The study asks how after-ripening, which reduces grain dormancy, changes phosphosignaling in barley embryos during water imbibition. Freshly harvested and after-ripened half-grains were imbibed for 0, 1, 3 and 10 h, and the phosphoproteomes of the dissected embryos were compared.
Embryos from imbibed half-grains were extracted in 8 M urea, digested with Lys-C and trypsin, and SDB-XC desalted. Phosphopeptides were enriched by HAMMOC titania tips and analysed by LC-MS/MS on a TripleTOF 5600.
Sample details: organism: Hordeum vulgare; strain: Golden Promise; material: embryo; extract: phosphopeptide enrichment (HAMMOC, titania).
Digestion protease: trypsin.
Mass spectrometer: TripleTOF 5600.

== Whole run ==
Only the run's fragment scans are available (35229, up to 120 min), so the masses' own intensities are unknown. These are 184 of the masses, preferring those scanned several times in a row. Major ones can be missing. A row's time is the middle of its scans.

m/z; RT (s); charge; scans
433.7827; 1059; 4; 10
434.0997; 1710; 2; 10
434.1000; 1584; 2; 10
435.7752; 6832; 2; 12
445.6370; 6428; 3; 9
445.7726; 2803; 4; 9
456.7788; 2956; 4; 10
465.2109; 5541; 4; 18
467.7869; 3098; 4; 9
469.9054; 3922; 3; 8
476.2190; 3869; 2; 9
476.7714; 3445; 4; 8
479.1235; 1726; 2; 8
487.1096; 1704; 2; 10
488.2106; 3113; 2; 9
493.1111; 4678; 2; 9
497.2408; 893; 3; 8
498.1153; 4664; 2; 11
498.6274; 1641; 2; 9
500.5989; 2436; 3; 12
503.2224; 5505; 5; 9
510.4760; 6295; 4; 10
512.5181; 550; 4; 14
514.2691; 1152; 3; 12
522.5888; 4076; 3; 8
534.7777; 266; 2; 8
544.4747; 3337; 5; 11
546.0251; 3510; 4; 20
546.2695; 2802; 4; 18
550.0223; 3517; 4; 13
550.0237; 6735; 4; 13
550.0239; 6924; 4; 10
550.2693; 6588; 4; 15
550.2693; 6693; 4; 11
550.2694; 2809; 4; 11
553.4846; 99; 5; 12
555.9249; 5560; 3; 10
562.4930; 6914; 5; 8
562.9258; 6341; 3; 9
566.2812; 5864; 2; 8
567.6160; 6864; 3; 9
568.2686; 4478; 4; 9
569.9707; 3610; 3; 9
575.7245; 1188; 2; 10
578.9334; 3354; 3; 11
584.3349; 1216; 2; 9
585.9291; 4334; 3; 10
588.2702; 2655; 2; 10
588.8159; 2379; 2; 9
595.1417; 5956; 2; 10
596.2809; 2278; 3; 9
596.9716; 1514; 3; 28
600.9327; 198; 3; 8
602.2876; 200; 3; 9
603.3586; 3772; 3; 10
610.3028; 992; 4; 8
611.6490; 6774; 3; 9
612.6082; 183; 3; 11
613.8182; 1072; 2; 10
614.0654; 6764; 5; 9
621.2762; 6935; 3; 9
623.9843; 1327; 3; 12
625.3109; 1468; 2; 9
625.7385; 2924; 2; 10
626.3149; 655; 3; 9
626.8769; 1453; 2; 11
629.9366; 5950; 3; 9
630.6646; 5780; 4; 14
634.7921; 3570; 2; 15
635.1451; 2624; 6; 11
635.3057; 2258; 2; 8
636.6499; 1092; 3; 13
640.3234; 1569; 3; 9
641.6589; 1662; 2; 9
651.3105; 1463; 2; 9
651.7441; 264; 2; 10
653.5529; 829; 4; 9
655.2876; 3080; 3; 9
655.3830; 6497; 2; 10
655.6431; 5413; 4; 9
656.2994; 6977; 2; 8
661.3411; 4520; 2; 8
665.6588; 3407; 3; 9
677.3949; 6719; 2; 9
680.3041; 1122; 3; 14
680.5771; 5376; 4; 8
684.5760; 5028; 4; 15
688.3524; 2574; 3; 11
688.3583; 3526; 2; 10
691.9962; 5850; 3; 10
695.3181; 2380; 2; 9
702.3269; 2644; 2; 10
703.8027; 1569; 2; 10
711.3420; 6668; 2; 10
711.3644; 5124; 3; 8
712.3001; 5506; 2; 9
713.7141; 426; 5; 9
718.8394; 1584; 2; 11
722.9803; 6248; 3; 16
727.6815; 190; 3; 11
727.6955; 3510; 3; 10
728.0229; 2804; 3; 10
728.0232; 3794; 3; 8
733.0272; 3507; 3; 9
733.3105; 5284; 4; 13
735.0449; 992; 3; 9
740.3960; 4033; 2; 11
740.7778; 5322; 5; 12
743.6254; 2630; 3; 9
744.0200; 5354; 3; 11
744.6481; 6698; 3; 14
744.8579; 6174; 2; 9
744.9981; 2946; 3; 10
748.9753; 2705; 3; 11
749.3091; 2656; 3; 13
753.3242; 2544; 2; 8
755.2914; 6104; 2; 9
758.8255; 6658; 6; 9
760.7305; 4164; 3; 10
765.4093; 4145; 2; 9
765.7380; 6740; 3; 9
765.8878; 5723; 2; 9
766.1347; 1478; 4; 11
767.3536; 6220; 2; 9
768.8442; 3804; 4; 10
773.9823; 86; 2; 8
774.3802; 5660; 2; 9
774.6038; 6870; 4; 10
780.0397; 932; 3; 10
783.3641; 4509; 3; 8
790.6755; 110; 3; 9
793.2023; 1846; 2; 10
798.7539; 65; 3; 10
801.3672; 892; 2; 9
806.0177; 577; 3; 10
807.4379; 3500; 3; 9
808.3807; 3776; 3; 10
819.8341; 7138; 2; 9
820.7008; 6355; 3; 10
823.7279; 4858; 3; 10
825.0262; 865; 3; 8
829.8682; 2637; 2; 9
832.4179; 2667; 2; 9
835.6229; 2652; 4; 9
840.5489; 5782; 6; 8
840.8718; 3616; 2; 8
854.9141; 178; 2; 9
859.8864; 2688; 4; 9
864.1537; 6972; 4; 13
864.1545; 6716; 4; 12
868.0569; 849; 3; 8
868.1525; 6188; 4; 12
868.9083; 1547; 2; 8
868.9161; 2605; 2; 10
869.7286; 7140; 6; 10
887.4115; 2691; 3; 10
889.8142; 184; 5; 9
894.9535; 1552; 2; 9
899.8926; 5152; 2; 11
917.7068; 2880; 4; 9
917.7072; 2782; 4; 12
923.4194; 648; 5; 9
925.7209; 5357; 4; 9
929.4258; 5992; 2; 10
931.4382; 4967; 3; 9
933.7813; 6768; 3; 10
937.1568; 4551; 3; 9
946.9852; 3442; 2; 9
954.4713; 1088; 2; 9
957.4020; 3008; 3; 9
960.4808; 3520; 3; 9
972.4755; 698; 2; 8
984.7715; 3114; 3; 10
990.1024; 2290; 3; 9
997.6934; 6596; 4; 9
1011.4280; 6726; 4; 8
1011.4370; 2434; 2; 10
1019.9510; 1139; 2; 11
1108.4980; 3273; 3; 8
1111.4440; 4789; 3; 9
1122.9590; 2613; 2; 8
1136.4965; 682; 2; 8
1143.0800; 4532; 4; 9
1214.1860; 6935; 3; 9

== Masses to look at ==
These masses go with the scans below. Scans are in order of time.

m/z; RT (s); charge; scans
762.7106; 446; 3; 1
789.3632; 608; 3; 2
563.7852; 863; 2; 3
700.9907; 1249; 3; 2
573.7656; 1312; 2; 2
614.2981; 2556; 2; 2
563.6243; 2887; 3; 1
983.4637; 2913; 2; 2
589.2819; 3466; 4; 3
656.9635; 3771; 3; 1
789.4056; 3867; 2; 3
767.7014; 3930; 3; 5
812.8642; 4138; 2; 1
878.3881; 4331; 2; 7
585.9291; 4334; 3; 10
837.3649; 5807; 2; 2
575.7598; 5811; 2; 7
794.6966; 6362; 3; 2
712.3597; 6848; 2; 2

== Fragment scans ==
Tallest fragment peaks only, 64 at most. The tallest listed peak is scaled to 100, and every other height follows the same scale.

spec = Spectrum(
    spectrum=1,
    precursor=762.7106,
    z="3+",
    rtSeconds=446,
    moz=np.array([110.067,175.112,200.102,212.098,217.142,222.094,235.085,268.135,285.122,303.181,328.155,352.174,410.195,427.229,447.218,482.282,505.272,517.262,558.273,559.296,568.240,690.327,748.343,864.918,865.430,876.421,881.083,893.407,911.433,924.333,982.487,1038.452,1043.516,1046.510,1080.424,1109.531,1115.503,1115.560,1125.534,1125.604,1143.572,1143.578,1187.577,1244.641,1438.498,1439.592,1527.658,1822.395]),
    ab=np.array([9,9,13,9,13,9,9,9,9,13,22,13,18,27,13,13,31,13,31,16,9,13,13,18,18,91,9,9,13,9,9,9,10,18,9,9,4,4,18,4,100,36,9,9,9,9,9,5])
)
Peak identities: 505.272 [y5] | 410.195 [y8^2] | 876.421 [y9] | 1046.510 [y11] | 1143.578 [y12] | 1244.641 [y13] | 864.918 [y19^2] | 200.102 [b2] | 328.155 [b3] | 427.229 [b4] | 558.273 [b5] | 1125.534 [b12-H2O]
Best match: AQQVMPSAGTATPGIGAQDGATTR
Probability: 90%

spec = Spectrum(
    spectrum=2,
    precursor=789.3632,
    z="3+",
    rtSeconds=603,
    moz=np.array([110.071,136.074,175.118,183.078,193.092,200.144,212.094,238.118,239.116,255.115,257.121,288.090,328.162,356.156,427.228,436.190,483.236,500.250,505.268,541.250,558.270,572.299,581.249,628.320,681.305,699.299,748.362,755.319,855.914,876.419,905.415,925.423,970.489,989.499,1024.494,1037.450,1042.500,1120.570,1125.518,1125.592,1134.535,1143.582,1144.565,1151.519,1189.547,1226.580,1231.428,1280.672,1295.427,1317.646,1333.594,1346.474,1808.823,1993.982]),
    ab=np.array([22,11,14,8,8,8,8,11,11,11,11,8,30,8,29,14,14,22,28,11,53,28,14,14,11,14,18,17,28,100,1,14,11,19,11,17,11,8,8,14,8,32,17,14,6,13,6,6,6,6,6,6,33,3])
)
Compared with scan 1, the neutral mass is about 79.96 Da heavier. Recurring here: scan 1's b3, b4, b5, y5, y9 and y12.
Peak identities: 175.118 [y1] | 505.268 [y5] | 748.362 [y7] | 876.419 [y9] | 989.499 [y10] | 1143.582 [y12] | 572.299 [y12^2] | 1808.823 [y19] | 328.162 [b3] | 427.228 [b4] | 558.270 [b5] | 1042.500 [b11] | 855.914 [y19-H3PO4^2] | 183.078 [b2-NH3] | 541.250 [b5-NH3] | 1024.494 [b11-H2O] | 1125.518 [b12-H3PO4]
Best match: AQQVMPSAGTAT(ph)PGIGAQDGATTR
Probability: 80%
Could also be: AQQVMPSAGT(ph)ATPGIGAQDGATTR (5%)
Positional isomers that this scan does not fully resolve.

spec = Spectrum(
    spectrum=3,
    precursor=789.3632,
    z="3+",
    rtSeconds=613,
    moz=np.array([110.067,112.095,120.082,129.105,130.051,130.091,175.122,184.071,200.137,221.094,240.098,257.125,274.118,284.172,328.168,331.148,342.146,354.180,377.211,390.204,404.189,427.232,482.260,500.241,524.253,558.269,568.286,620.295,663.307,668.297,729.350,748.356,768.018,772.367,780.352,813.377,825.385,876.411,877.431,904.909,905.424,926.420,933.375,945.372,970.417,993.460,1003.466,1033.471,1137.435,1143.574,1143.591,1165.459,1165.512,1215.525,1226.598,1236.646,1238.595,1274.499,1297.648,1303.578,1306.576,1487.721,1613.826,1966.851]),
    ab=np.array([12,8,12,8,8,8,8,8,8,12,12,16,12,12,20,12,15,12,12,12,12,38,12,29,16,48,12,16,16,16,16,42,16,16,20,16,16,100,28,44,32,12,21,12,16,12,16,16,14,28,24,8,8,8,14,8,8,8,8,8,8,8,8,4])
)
Compared with scan 1, the neutral mass is about 79.96 Da heavier. Recurring here: scan 1's b4, b5, y9 and y12. Shifted by that mass, divided by the ion's charge: scan 1's y19^2 to 904.909.
Peak identities: 175.122 [y1] | 377.211 [y3] | 620.295 [y6] | 748.356 [y7] | 876.411 [y9] | 1143.574 [y12] | 904.909 [y19^2] | 970.417 [y20^2] | 328.168 [b3] | 427.232 [b4] | 558.269 [b5] | 813.377 [b8] | 1226.598 [y13-H3PO4] | 1306.576 [y13-H2O] | 1297.648 [y14-H3PO4] | 257.125 [GAQ internal]
Best match: AQQVMPSAGTAT(ph)PGIGAQDGATTR
Probability: 98%

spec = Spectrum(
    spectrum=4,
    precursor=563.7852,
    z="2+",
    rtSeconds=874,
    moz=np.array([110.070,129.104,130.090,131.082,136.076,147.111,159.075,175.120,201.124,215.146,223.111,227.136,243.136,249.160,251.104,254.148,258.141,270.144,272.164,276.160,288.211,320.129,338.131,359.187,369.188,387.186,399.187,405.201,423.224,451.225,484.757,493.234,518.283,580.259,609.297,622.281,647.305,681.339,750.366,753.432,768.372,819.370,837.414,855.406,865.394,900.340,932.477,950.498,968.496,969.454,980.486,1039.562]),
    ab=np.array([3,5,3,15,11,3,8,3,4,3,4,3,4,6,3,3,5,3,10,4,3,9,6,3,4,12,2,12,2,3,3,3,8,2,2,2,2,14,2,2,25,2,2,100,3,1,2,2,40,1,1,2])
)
Peak identities: 147.111 [y1] | 276.160 [y2] | 405.201 [y3] | 518.283 [y4] | 681.339 [y5] | 768.372 [y6] | 855.406 [y7] | 968.496 [y8] | 484.757 [y8^2] | 159.075 [b2] | 272.164 [b3] | 359.187 [b4] | 609.297 [b6] | 258.141 [y2-H2O] | 387.186 [y3-H2O] | 750.366 [y6-H2O] | 837.414 [y7-H2O] | 950.498 [y8-H2O] | 254.148 [b3-H2O] | 131.082 [a2] | 201.124 [IS internal] | 243.136 [IE internal] | 251.104 [SY internal] | 493.234 [SYIE internal] | 136.076 [Y immonium]
Best match: SAISSYIEEK
Probability: 99%

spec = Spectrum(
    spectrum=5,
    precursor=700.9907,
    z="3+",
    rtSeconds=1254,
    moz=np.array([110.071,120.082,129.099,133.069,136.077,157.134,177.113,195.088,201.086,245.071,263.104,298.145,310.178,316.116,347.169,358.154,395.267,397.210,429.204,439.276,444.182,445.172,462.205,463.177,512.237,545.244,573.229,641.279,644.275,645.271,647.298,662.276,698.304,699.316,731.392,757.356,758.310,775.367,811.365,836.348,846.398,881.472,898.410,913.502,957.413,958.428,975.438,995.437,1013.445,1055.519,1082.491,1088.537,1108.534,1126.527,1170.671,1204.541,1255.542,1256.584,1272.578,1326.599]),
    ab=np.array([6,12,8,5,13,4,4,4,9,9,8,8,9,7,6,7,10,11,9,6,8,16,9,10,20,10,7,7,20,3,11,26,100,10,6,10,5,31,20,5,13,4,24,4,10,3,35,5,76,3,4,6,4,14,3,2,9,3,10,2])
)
Peak identities: 310.178 [y2] | 397.210 [y3] | 512.237 [y4] | 641.279 [y5] | 698.304 [y6] | 898.410 [y8] | 1013.445 [y9] | 1126.527 [y10] | 1326.599 [y12] | 347.169 [b3] | 462.205 [b4] | 662.276 [b6] | 775.367 [b7] | 846.398 [b8] | 975.438 [b9] | 1088.537 [b10] | 995.437 [y9-H2O] | 1108.534 [y10-H2O] | 444.182 [b4-H2O] | 445.172 [b4-NH3] | 573.229 [b5-H2O] | 644.275 [b6-H2O] | 757.356 [b7-H2O] | 957.413 [b9-H2O] | 958.428 [b9-NH3] | 1272.578 [b12-H2O] | 201.086 [EA internal] | 263.104 [FD internal] | 316.116 [DEA internal] | 120.082 [F immonium] | 136.077 [Y immonium]
Best match: QAFDEAIAELDSLGEDSYK
Probability: 99%

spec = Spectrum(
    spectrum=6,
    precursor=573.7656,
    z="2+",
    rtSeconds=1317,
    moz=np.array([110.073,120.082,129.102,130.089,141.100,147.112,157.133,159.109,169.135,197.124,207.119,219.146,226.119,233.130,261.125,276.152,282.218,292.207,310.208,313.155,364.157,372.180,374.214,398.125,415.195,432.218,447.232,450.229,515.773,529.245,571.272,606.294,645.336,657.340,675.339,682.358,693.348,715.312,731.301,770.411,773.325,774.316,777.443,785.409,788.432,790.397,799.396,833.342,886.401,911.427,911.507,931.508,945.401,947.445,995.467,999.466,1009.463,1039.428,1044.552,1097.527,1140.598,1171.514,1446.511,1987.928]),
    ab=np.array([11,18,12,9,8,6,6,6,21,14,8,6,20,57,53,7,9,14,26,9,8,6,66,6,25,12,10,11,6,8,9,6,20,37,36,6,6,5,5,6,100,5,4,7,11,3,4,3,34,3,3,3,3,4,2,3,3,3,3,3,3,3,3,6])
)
Peak identities: 147.112 [y1] | 773.325 [y6] | 886.401 [y7] | 261.125 [b2] | 374.214 [b3] | 129.102 [y1-H2O] | 130.089 [y1-NH3] | 450.229 [y4-H3PO4] | 675.339 [y6-H3PO4] | 788.432 [y7-H3PO4] | 233.130 [a2] | 226.119 [PQ internal] | 120.082 [F immonium]
Best match: M(ox)LLPQS(ph)SFK
Probability: 30%
Could also be: M(ox)LLPQSS(ph)FK (20%)
Positional isomers that this scan does not fully resolve.

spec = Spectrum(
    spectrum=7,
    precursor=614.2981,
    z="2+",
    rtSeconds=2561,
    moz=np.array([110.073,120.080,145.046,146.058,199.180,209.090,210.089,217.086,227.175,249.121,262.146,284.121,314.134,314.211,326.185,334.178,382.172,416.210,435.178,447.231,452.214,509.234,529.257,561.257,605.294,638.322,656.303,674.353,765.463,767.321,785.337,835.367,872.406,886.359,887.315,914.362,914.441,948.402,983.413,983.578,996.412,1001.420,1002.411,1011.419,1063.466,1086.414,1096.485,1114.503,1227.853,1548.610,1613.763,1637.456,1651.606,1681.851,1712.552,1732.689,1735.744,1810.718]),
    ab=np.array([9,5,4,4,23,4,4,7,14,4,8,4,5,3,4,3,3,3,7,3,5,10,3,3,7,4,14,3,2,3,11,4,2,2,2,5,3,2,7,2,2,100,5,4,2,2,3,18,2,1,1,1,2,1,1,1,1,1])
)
Peak identities: 452.214 [y3] | 509.234 [y4] | 656.303 [y5] | 785.337 [y6] | 1001.420 [y8] | 1114.503 [y9] | 227.175 [b2] | 314.211 [b3] | 983.413 [y8-H2O] | 1096.485 [y9-H2O] | 1063.466 [b9-H2O] | 199.180 [a2] | 605.294 [prec-H2O^2] | 120.080 [F immonium]
Best match: ILSEEFGW(kyn)DK
Probability: 90%

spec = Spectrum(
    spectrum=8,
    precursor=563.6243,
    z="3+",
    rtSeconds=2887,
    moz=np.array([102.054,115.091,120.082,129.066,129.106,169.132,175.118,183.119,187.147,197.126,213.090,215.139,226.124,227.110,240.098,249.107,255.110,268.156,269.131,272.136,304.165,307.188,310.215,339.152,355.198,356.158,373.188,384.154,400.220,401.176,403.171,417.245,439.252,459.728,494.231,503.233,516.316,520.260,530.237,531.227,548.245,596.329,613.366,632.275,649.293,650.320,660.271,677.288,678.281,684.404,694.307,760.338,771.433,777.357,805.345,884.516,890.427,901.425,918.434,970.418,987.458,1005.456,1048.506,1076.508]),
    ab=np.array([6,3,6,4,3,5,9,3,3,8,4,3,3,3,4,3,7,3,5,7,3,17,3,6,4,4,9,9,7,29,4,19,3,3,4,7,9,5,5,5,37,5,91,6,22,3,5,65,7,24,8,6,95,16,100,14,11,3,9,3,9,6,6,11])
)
Peak identities: 175.118 [y1] | 304.165 [y2] | 417.245 [y3] | 516.316 [y4] | 613.366 [y5] | 307.188 [y5^2] | 684.404 [y6] | 771.433 [y7] | 884.516 [y8] | 272.136 [b2] | 401.176 [b3] | 548.245 [b4] | 677.288 [b5] | 339.152 [b5^2] | 805.345 [b6] | 403.171 [b6^2] | 918.434 [b7] | 459.728 [b7^2] | 1005.456 [b8] | 503.233 [b8^2] | 1076.508 [b9] | 400.220 [y3-NH3] | 596.329 [y5-NH3] | 255.110 [b2-NH3] | 384.154 [b3-NH3] | 530.237 [b4-H2O] | 531.227 [b4-NH3] | 660.271 [b5-NH3] | 987.458 [b8-H2O] | 494.231 [b8-H2O^2] | 373.188 [a3] | 649.293 [a5] | 777.357 [a6] | 1048.506 [a9] | 310.215 [PVL internal] | 355.198 [SAPV internal] | 439.252 [PVLE internal] | 102.054 [E immonium] | 120.082 [F immonium]
Best match: RDEFEQISAPVLER
Probability: 99%

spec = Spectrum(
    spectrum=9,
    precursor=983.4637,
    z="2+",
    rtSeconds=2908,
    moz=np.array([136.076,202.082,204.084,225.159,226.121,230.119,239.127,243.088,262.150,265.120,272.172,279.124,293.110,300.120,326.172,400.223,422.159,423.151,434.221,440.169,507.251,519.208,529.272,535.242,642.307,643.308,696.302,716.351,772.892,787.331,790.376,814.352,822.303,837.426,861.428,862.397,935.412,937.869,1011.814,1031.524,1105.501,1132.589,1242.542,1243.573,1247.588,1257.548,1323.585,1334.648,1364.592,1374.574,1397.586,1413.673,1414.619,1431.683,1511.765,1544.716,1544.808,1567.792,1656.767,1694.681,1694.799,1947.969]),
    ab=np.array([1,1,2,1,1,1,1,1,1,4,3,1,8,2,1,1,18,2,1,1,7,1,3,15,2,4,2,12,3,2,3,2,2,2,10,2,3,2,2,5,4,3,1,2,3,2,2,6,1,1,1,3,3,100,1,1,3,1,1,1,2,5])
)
Peak identities: 272.172 [y2] | 400.223 [y3] | 529.272 [y4] | 643.308 [y5] | 790.376 [y6] | 861.428 [y7] | 1031.524 [y9] | 1132.589 [y10] | 1247.588 [y11] | 1334.648 [y12] | 1431.683 [y13] | 716.351 [y13^2] | 772.892 [y14^2] | 837.426 [y15^2] | 293.110 [b2] | 422.159 [b3] | 535.242 [b4] | 935.412 [b8] | 1105.501 [b10] | 1323.585 [b12] | 1413.673 [y13-H2O] | 1656.767 [y15-NH3] | 265.120 [a2] | 300.120 [PSD internal] | 136.076 [Y immonium]
Best match: YEEIPSDTGIAFNEQPR
Probability: 99%

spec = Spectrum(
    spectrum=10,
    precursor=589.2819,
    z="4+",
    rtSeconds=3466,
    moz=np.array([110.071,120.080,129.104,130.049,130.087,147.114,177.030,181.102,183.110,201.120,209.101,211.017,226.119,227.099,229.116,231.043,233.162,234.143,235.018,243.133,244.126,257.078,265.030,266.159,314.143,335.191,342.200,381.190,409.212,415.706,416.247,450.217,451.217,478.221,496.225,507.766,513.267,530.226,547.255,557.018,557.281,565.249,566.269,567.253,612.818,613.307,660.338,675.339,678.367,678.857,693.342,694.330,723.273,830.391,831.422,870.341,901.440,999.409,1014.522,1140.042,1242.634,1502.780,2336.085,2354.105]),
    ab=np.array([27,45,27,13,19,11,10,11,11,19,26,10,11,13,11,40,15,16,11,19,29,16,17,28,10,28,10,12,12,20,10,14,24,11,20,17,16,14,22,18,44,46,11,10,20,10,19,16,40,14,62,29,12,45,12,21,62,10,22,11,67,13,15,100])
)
Peak identities: 147.114 [y1] | 234.143 [y2] | 335.191 [y3] | 450.217 [y4] | 565.249 [y5] | 693.342 [y6] | 830.391 [y7] | 415.706 [y7^2] | 901.440 [y8] | 451.217 [y8^2] | 1014.522 [y9] | 507.766 [y9^2] | 1242.634 [y11] | 678.367 [y12^2] | 1502.780 [y13] | 244.126 [b2] | 999.409 [b6] | 129.104 [y1-H2O] | 130.087 [y1-NH3] | 675.339 [y6-H2O] | 612.818 [y11-H2O^2] | 613.307 [y11-NH3^2] | 226.119 [b2-H2O] | 227.099 [b2-NH3] | 2354.105 [prec] | 243.133 [IE internal] | 266.159 [HK internal] | 342.200 [IEV internal] | 381.190 [HKD internal] | 110.071 [H immonium] | 120.080 [F immonium]
Best match: KDSLC(gsh)FIEVIAHKDDTSK
Probability: 30%

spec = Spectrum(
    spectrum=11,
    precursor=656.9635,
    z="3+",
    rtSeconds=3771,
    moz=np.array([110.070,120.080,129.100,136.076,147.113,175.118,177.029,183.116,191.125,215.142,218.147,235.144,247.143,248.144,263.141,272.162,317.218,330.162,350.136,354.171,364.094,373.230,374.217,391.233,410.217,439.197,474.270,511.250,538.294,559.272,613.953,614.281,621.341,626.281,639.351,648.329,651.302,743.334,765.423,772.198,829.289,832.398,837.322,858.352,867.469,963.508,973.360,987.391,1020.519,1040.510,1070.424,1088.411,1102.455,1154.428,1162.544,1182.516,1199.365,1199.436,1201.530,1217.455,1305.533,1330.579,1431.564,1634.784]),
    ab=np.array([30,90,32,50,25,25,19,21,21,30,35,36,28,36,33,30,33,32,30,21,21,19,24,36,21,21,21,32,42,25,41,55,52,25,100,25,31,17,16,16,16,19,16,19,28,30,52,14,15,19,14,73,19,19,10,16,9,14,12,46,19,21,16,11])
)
Peak identities: 147.113 [y1] | 218.147 [y2] | 317.218 [y3] | 987.391 [y6] | 1217.455 [y8] | 1431.564 [y10] | 391.233 [b3] | 538.294 [b4] | 639.351 [b5] | 867.469 [b7] | 1199.436 [y8-H2O] | 373.230 [b3-H2O] | 621.341 [b5-H2O] | 120.080 [F immonium] | 136.076 [Y immonium]
Best match: KYVFTIDDDC(gsh)FVAK
Probability: 85%

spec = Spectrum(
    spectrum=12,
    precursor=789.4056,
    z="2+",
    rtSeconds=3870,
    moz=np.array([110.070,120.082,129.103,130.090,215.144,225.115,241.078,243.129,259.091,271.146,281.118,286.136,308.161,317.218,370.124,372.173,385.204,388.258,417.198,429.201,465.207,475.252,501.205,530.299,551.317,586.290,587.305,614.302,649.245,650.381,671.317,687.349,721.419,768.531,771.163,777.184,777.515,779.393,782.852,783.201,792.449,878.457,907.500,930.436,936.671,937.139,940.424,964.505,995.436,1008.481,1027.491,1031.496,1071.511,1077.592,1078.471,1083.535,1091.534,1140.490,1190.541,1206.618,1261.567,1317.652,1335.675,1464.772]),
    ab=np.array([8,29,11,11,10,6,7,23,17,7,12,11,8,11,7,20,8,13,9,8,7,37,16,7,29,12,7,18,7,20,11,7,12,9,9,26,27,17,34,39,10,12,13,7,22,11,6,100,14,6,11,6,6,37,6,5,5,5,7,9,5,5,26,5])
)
Peak identities: 317.218 [y3] | 388.258 [y4] | 551.317 [y5] | 650.381 [y6] | 721.419 [y7] | 792.449 [y8] | 907.500 [y9] | 964.505 [y10] | 1077.592 [y11] | 1206.618 [y12] | 1335.675 [y13] | 372.173 [b3] | 614.302 [b5] | 671.317 [b6] | 1027.491 [b10] | 1190.541 [b11] | 129.103 [y1-H2O] | 530.299 [y11-H2O^2] | 1317.652 [y13-H2O]
Best match: IEEELGDAAVYAGLK
Probability: 99%

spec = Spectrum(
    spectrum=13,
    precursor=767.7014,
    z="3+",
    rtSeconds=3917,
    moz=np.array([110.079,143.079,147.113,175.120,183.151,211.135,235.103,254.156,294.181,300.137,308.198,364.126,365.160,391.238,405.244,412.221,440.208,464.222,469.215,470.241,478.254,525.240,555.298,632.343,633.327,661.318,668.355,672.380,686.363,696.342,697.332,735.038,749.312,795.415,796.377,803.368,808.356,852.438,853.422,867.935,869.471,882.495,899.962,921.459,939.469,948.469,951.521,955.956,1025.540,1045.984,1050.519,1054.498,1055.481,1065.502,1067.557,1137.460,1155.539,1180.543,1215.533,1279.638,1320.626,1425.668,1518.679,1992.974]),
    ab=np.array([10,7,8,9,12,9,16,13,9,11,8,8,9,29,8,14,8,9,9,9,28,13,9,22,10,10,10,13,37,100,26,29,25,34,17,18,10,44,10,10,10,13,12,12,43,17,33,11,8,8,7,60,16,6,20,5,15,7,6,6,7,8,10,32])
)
Peak identities: 147.113 [y1] | 294.181 [y2] | 391.238 [y3] | 696.342 [y6] | 795.415 [y7] | 852.438 [y8] | 939.469 [y9] | 470.241 [y9^2] | 1054.498 [y10] | 1155.539 [y11] | 1518.679 [y14] | 808.356 [y15^2] | 1045.984 [y20^2] | 308.198 [b3] | 405.244 [b4] | 882.495 [b9] | 632.343 [y6-CH4SO] | 921.459 [y9-H2O] | 661.318 [y13-H3PO4^2] | 948.469 [y19-H3PO4^2] | 1992.974 [y20-H3PO4] | 951.521 [b10-H3PO4] | 183.151 [a2] | 735.038 [prec-H3PO4^3] | 364.126 [PVS(ph) internal]
Best match: LPPPPPSPVS(ph)PTDSGVAM(ox)SPFK
Probability: 95%

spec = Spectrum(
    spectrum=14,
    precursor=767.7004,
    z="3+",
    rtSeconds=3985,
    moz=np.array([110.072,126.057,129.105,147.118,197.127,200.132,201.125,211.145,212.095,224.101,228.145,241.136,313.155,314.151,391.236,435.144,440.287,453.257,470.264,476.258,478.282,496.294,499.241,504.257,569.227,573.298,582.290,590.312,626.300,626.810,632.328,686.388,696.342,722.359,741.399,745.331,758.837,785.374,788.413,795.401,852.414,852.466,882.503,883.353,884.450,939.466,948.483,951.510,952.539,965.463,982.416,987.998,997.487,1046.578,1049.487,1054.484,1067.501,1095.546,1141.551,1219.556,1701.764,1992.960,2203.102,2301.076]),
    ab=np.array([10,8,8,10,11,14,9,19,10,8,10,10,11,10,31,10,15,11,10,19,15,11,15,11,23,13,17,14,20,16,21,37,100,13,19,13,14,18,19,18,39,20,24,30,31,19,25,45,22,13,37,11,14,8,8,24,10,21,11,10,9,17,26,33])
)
The same precursor as scan 13. The peaks in common include scan 13's b9, y3, y6, y7, y9 and y10.
Peak identities: 391.236 [y3] | 313.155 [y5^2] | 696.342 [y6] | 795.401 [y7] | 852.414 [y8] | 939.466 [y9] | 1054.484 [y10] | 211.145 [b2] | 686.388 [b7] | 882.503 [b9] | 1049.487 [b10] | 1992.960 [y20-H3PO4] | 2301.076 [prec]
Best match: LPPPPPSPVS(ph)PTDSGVAM(ox)SPFK
Probability: 95%

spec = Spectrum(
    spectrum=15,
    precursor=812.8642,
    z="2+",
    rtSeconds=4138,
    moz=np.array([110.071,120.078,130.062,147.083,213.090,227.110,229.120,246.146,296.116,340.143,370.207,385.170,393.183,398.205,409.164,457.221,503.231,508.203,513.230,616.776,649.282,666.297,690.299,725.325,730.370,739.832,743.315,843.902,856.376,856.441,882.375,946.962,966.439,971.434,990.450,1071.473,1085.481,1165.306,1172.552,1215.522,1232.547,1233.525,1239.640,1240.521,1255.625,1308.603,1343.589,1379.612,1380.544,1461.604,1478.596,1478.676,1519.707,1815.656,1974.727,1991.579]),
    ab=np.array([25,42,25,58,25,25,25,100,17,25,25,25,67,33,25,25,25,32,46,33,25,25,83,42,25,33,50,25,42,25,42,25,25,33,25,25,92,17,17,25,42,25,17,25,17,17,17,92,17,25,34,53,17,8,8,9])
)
Peak identities: 246.146 [y2] | 393.183 [y3] | 213.090 [b2] | 385.170 [b4] | 513.230 [b5] | 743.315 [b7] | 971.434 [b9] | 1085.481 [b10] | 1232.547 [b11] | 1478.676 [b13] | 229.120 [y2-NH3] | 1215.522 [b11-NH3] | 1461.604 [b13-NH3] | 398.205 [PTAQ internal] | 120.078 [F immonium]
Best match: DPTAQTELDNFM(ox)VQ
Probability: 95%

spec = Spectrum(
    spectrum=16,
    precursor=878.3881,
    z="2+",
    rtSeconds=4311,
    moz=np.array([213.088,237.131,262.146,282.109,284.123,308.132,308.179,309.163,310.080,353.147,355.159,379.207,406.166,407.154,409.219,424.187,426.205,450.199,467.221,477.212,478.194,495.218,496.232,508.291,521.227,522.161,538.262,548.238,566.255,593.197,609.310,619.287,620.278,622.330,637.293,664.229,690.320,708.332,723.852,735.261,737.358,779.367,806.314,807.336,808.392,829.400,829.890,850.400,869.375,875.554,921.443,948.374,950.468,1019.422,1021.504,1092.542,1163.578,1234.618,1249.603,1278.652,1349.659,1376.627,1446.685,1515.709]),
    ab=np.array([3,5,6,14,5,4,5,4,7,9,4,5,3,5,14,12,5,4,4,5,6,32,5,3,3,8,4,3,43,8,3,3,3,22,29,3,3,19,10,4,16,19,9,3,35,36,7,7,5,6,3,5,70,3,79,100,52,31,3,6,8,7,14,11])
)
Peak identities: 409.219 [y3] | 508.291 [y4] | 622.330 [y5] | 737.358 [y6] | 808.392 [y7] | 950.468 [y9] | 1021.504 [y10] | 1092.542 [y11] | 1163.578 [y12] | 1234.618 [y13] | 1349.659 [y14] | 1446.685 [y15] | 723.852 [y15^2] | 310.080 [b3] | 522.161 [b5] | 593.197 [b6] | 664.229 [b7] | 735.261 [b8] | 806.314 [b9] | 948.374 [b11] | 1019.422 [b12] | 467.221 [y9-NH3^2] | 538.262 [y11-NH3^2] | 1515.709 [y16-H3PO4] | 424.187 [b5-H3PO4] | 495.218 [b6-H3PO4] | 566.255 [b7-H3PO4] | 637.293 [b8-H3PO4] | 708.332 [b9-H3PO4] | 779.367 [b10-H3PO4] | 850.400 [b11-H3PO4] | 921.443 [b12-H3PO4] | 829.400 [prec-H3PO4^2] | 869.375 [prec-H2O^2] | 213.088 [PD internal] | 284.123 [PDA internal] | 355.159 [PDAA internal]
Best match: AAS(ph)PDAAAAAAADNVFSR
Probability: 99%

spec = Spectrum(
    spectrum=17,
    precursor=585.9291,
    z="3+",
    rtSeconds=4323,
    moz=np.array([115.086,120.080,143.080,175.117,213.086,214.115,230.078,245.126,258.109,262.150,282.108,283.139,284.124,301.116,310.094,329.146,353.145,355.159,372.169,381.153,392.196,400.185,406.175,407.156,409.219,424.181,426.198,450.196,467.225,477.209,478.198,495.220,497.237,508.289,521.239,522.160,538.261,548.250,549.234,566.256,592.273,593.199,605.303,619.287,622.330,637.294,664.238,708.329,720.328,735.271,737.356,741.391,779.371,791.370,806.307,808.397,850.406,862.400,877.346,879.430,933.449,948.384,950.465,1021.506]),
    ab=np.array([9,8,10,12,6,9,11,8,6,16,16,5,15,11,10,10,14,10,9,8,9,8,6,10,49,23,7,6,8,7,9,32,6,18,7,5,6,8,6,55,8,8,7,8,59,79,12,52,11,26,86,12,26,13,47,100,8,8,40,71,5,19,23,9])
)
Same neutral mass as scan 16, at another charge and at about the same time. Recurring here: that scan's b11, y3, y4, y5, y6, y7, y9 and y10.
Peak identities: 175.117 [y1] | 262.150 [y2] | 409.219 [y3] | 508.289 [y4] | 622.330 [y5] | 737.356 [y6] | 808.397 [y7] | 879.430 [y8] | 950.465 [y9] | 1021.506 [y10] | 143.080 [b2] | 522.160 [b5] | 593.199 [b6] | 664.238 [b7] | 735.271 [b8] | 806.307 [b9] | 877.346 [b10] | 948.384 [b11] | 245.126 [y2-NH3] | 392.196 [y3-NH3] | 605.303 [y5-NH3] | 720.328 [y6-NH3] | 791.370 [y7-NH3] | 862.400 [y8-NH3] | 933.449 [y9-NH3] | 467.225 [y9-NH3^2] | 538.261 [y11-NH3^2] | 424.181 [b5-H3PO4] | 495.220 [b6-H3PO4] | 566.256 [b7-H3PO4] | 637.294 [b8-H3PO4] | 708.329 [b9-H3PO4] | 779.371 [b10-H3PO4] | 850.406 [b11-H3PO4] | 115.086 [a2] | 213.086 [PD internal] | 230.078 [DN internal] | 258.109 [DAA internal] | 284.124 [PDA internal] | 301.116 [ADN internal] | 329.146 [DNV internal] | 355.159 [PDAA internal] | 400.185 [ADNV internal] | 426.198 [PDAAA internal] | 497.237 [PDAAAA internal] | 120.080 [F immonium]
Best match: AAS(ph)PDAAAAAAADNVFSR
Probability: 99%

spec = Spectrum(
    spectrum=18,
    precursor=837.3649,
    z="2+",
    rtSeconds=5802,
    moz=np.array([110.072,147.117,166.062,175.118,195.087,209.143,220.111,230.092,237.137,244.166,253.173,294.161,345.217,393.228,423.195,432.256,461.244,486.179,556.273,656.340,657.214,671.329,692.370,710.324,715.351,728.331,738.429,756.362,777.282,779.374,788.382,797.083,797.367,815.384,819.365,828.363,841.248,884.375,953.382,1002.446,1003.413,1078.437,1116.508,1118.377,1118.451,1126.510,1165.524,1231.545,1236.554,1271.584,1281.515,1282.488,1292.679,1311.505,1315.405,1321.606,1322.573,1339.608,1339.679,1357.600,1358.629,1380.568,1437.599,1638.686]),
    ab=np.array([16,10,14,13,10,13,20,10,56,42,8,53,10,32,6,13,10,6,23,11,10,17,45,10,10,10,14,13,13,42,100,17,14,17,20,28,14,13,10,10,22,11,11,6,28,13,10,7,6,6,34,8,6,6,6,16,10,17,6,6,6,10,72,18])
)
Peak identities: 147.117 [y1] | 244.166 [y2] | 345.217 [y3] | 432.256 [y4] | 692.370 [y6] | 1003.413 [y9] | 1118.451 [y10] | 1281.515 [y11] | 1380.568 [y12] | 1437.599 [y13] | 237.137 [b2] | 294.161 [b3] | 393.228 [b4] | 671.329 [b6] | 728.331 [b7] | 815.384 [b8] | 1339.608 [y13-H3PO4] | 710.324 [b7-H2O] | 797.367 [b8-H2O] | 884.375 [b9-H3PO4] | 1231.545 [b12-H3PO4] | 1311.505 [b12-H2O] | 209.143 [a2] | 788.382 [prec-H3PO4^2] | 828.363 [prec-H2O^2] | 110.072 [H immonium]
Best match: VHGVYDGSS(ph)PYSTPK
Probability: 90%
Could also be: VHGVYDGS(ph)SPYSTPK (5%)
Positional isomers that this scan does not fully resolve.

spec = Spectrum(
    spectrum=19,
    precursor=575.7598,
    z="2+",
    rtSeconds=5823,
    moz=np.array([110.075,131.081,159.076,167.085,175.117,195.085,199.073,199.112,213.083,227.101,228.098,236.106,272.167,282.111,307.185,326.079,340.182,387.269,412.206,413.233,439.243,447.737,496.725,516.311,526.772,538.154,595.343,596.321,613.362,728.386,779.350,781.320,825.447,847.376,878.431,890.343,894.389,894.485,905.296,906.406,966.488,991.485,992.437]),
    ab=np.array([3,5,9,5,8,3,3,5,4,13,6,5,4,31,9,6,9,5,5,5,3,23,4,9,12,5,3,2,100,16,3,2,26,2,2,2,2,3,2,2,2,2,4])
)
Peak identities: 175.117 [y1] | 387.269 [y3] | 516.311 [y4] | 613.362 [y5] | 307.185 [y5^2] | 728.386 [y6] | 825.447 [y7] | 413.233 [y7^2] | 992.437 [y8] | 496.725 [y8^2] | 159.076 [b2] | 326.079 [b3] | 538.154 [b5] | 595.343 [y5-H2O] | 447.737 [y8-H3PO4^2] | 228.098 [b3-H3PO4] | 779.350 [b8-H3PO4] | 878.431 [b9-H3PO4] | 131.081 [a2] | 526.772 [prec-H3PO4^2] | 227.101 [PE internal] | 340.182 [PEL internal]
Best match: SAS(ph)PDPELVR
Probability: 99%

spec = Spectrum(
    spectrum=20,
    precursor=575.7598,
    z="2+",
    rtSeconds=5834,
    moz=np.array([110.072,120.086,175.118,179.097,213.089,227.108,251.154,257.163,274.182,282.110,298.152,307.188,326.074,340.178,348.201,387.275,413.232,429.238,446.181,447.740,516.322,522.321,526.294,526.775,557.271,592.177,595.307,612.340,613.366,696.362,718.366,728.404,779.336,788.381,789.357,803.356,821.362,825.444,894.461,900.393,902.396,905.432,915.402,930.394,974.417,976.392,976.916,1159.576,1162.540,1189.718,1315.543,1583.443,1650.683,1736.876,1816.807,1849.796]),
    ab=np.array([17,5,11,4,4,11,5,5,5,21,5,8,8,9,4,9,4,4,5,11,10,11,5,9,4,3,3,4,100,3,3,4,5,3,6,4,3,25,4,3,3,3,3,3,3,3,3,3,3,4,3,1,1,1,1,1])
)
The same precursor as scan 19 and at about the same time. Shared peaks include that scan's b3, y1, y3, y4, y5, y5^2, y7 and y7^2.
Peak identities: 175.118 [y1] | 387.275 [y3] | 516.322 [y4] | 613.366 [y5] | 307.188 [y5^2] | 728.404 [y6] | 825.444 [y7] | 413.232 [y7^2] | 326.074 [b3] | 976.392 [b9] | 257.163 [y2-NH3] | 894.461 [y8-H3PO4] | 974.417 [y8-H2O] | 447.740 [y8-H3PO4^2] | 526.775 [prec-H3PO4^2] | 213.089 [PD internal]
Best match: SAS(ph)PDPELVR
Probability: 98%

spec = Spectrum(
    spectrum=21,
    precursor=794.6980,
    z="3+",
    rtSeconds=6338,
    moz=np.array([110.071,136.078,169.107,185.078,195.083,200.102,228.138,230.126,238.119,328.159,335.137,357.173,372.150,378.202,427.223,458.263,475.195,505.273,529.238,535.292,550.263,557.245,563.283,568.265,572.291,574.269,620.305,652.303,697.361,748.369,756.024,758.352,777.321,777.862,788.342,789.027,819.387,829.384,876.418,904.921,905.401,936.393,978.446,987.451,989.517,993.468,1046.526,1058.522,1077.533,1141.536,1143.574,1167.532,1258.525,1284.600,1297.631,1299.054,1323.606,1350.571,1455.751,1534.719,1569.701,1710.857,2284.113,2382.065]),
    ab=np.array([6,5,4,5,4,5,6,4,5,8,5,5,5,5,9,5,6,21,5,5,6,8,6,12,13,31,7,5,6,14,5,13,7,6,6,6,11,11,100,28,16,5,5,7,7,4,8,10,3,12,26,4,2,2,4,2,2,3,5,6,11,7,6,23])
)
Compared with scan 3, this peptide measures about 16.00 Da heavier. The peaks in common include scan 3's b3, b4, y6, y7, y9, y12 and y19^2. Moved by the same mass: scan 3's b5 to 574.269, b8 to 829.384.
Peak identities: 505.273 [y5] | 620.305 [y6] | 748.369 [y7] | 819.387 [y8] | 876.418 [y9] | 989.517 [y10] | 1046.526 [y11] | 1143.574 [y12] | 572.291 [y12^2] | 904.921 [y19^2] | 978.446 [y20^2] | 200.102 [b2] | 328.159 [b3] | 427.223 [b4] | 574.269 [b5] | 758.352 [b7] | 829.384 [b8] | 987.451 [b10] | 563.283 [y12-H2O^2] | 1297.631 [y14-H3PO4] | 1710.857 [y19-H3PO4] | 557.245 [b5-NH3] | 1141.536 [b12-H3PO4] | 789.027 [prec-NH3^3] | 2382.065 [prec] | 372.150 [GAQD internal]
Best match: AQQVM(ox)PSAGTAT(ph)PGIGAQDGATTR
Probability: 90%
Could also be: AQQVM(ox)PSAGT(ph)ATPGIGAQDGATTR (10%)
Positional isomers that this scan does not fully resolve.

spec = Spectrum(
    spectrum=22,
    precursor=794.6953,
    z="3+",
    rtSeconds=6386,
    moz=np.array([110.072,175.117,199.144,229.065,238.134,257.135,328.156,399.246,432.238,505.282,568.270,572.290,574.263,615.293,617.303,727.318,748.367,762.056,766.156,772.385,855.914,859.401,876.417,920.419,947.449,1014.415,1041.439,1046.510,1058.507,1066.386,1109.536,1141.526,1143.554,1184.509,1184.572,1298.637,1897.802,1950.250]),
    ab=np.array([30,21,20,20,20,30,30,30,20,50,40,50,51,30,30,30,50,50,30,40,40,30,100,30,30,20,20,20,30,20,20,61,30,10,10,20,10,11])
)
Peak identities: 175.117 [y1] | 505.282 [y5] | 748.367 [y7] | 876.417 [y9] | 1046.510 [y11] | 1143.554 [y12] | 572.290 [y12^2] | 328.156 [b3] | 574.263 [b5] | 1058.507 [b11] | 859.401 [y9-NH3] | 855.914 [y19-H3PO4^2] | 1141.526 [b12-H3PO4]
Best match: AQQVM(ox)PSAGTAT(ph)PGIGAQDGATTR
Probability: 40%
Could also be: AQQVM(ox)PS(ph)AGTATPGIGAQDGATTR (30%); AQQVM(ox)PSAGT(ph)ATPGIGAQDGATTR (20%)
Positional isomers that this scan does not fully resolve.

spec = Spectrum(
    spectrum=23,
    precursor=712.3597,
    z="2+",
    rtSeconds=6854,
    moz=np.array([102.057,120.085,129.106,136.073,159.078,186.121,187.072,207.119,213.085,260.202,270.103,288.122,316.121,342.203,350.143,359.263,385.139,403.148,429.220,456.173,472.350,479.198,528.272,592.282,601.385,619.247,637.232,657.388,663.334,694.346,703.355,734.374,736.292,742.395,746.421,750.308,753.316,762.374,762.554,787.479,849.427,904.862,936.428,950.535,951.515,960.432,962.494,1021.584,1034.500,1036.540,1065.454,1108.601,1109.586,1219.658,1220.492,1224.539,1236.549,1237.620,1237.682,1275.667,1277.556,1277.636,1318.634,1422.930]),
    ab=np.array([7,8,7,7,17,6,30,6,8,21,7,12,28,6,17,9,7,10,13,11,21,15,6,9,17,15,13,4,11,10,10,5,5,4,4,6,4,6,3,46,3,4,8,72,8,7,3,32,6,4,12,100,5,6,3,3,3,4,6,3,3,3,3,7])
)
Peak identities: 260.202 [y2] | 359.263 [y3] | 472.350 [y4] | 601.385 [y5] | 787.479 [y6] | 950.535 [y7] | 1021.584 [y8] | 1108.601 [y9] | 187.072 [b2] | 403.148 [b4] | 1065.454 [b9] | 1219.658 [y10-H2O] | 385.139 [b4-H2O] | 456.173 [b5-H2O] | 619.247 [b6-H2O] | 159.078 [a2] | 288.122 [a3] | 703.355 [prec-H2O^2] | 342.203 [ELV internal] | 592.282 [YWEL internal] | 136.073 [Y immonium]
Best match: DAESAYWELVIK
Probability: 99%

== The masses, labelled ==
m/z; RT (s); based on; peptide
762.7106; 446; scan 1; AQQVMPSAGTATPGIGAQDGATTR
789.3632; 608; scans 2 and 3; AQQVMPSAGTAT(ph)PGIGAQDGATTR
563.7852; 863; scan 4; SAISSYIEEK
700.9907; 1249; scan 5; QAFDEAIAELDSLGEDSYK
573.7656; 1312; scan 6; M(ox)LLPQS(ph)SFK (only a guess)
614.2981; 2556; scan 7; ILSEEFGW(kyn)DK
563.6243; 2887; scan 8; RDEFEQISAPVLER
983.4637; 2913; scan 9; YEEIPSDTGIAFNEQPR
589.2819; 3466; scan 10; KDSLC(gsh)FIEVIAHKDDTSK (only a guess)
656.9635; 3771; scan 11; KYVFTIDDDC(gsh)FVAK
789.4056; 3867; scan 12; IEEELGDAAVYAGLK
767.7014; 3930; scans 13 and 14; LPPPPPSPVS(ph)PTDSGVAM(ox)SPFK
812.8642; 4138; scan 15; DPTAQTELDNFM(ox)VQ
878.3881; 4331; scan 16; AAS(ph)PDAAAAAAADNVFSR
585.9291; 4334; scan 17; AAS(ph)PDAAAAAAADNVFSR
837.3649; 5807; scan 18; VHGVYDGSS(ph)PYSTPK (site uncertain)
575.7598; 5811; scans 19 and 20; SAS(ph)PDPELVR
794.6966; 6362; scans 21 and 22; AQQVM(ox)PSAGTAT(ph)PGIGAQDGATTR (site uncertain)
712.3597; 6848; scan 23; DAESAYWELVIK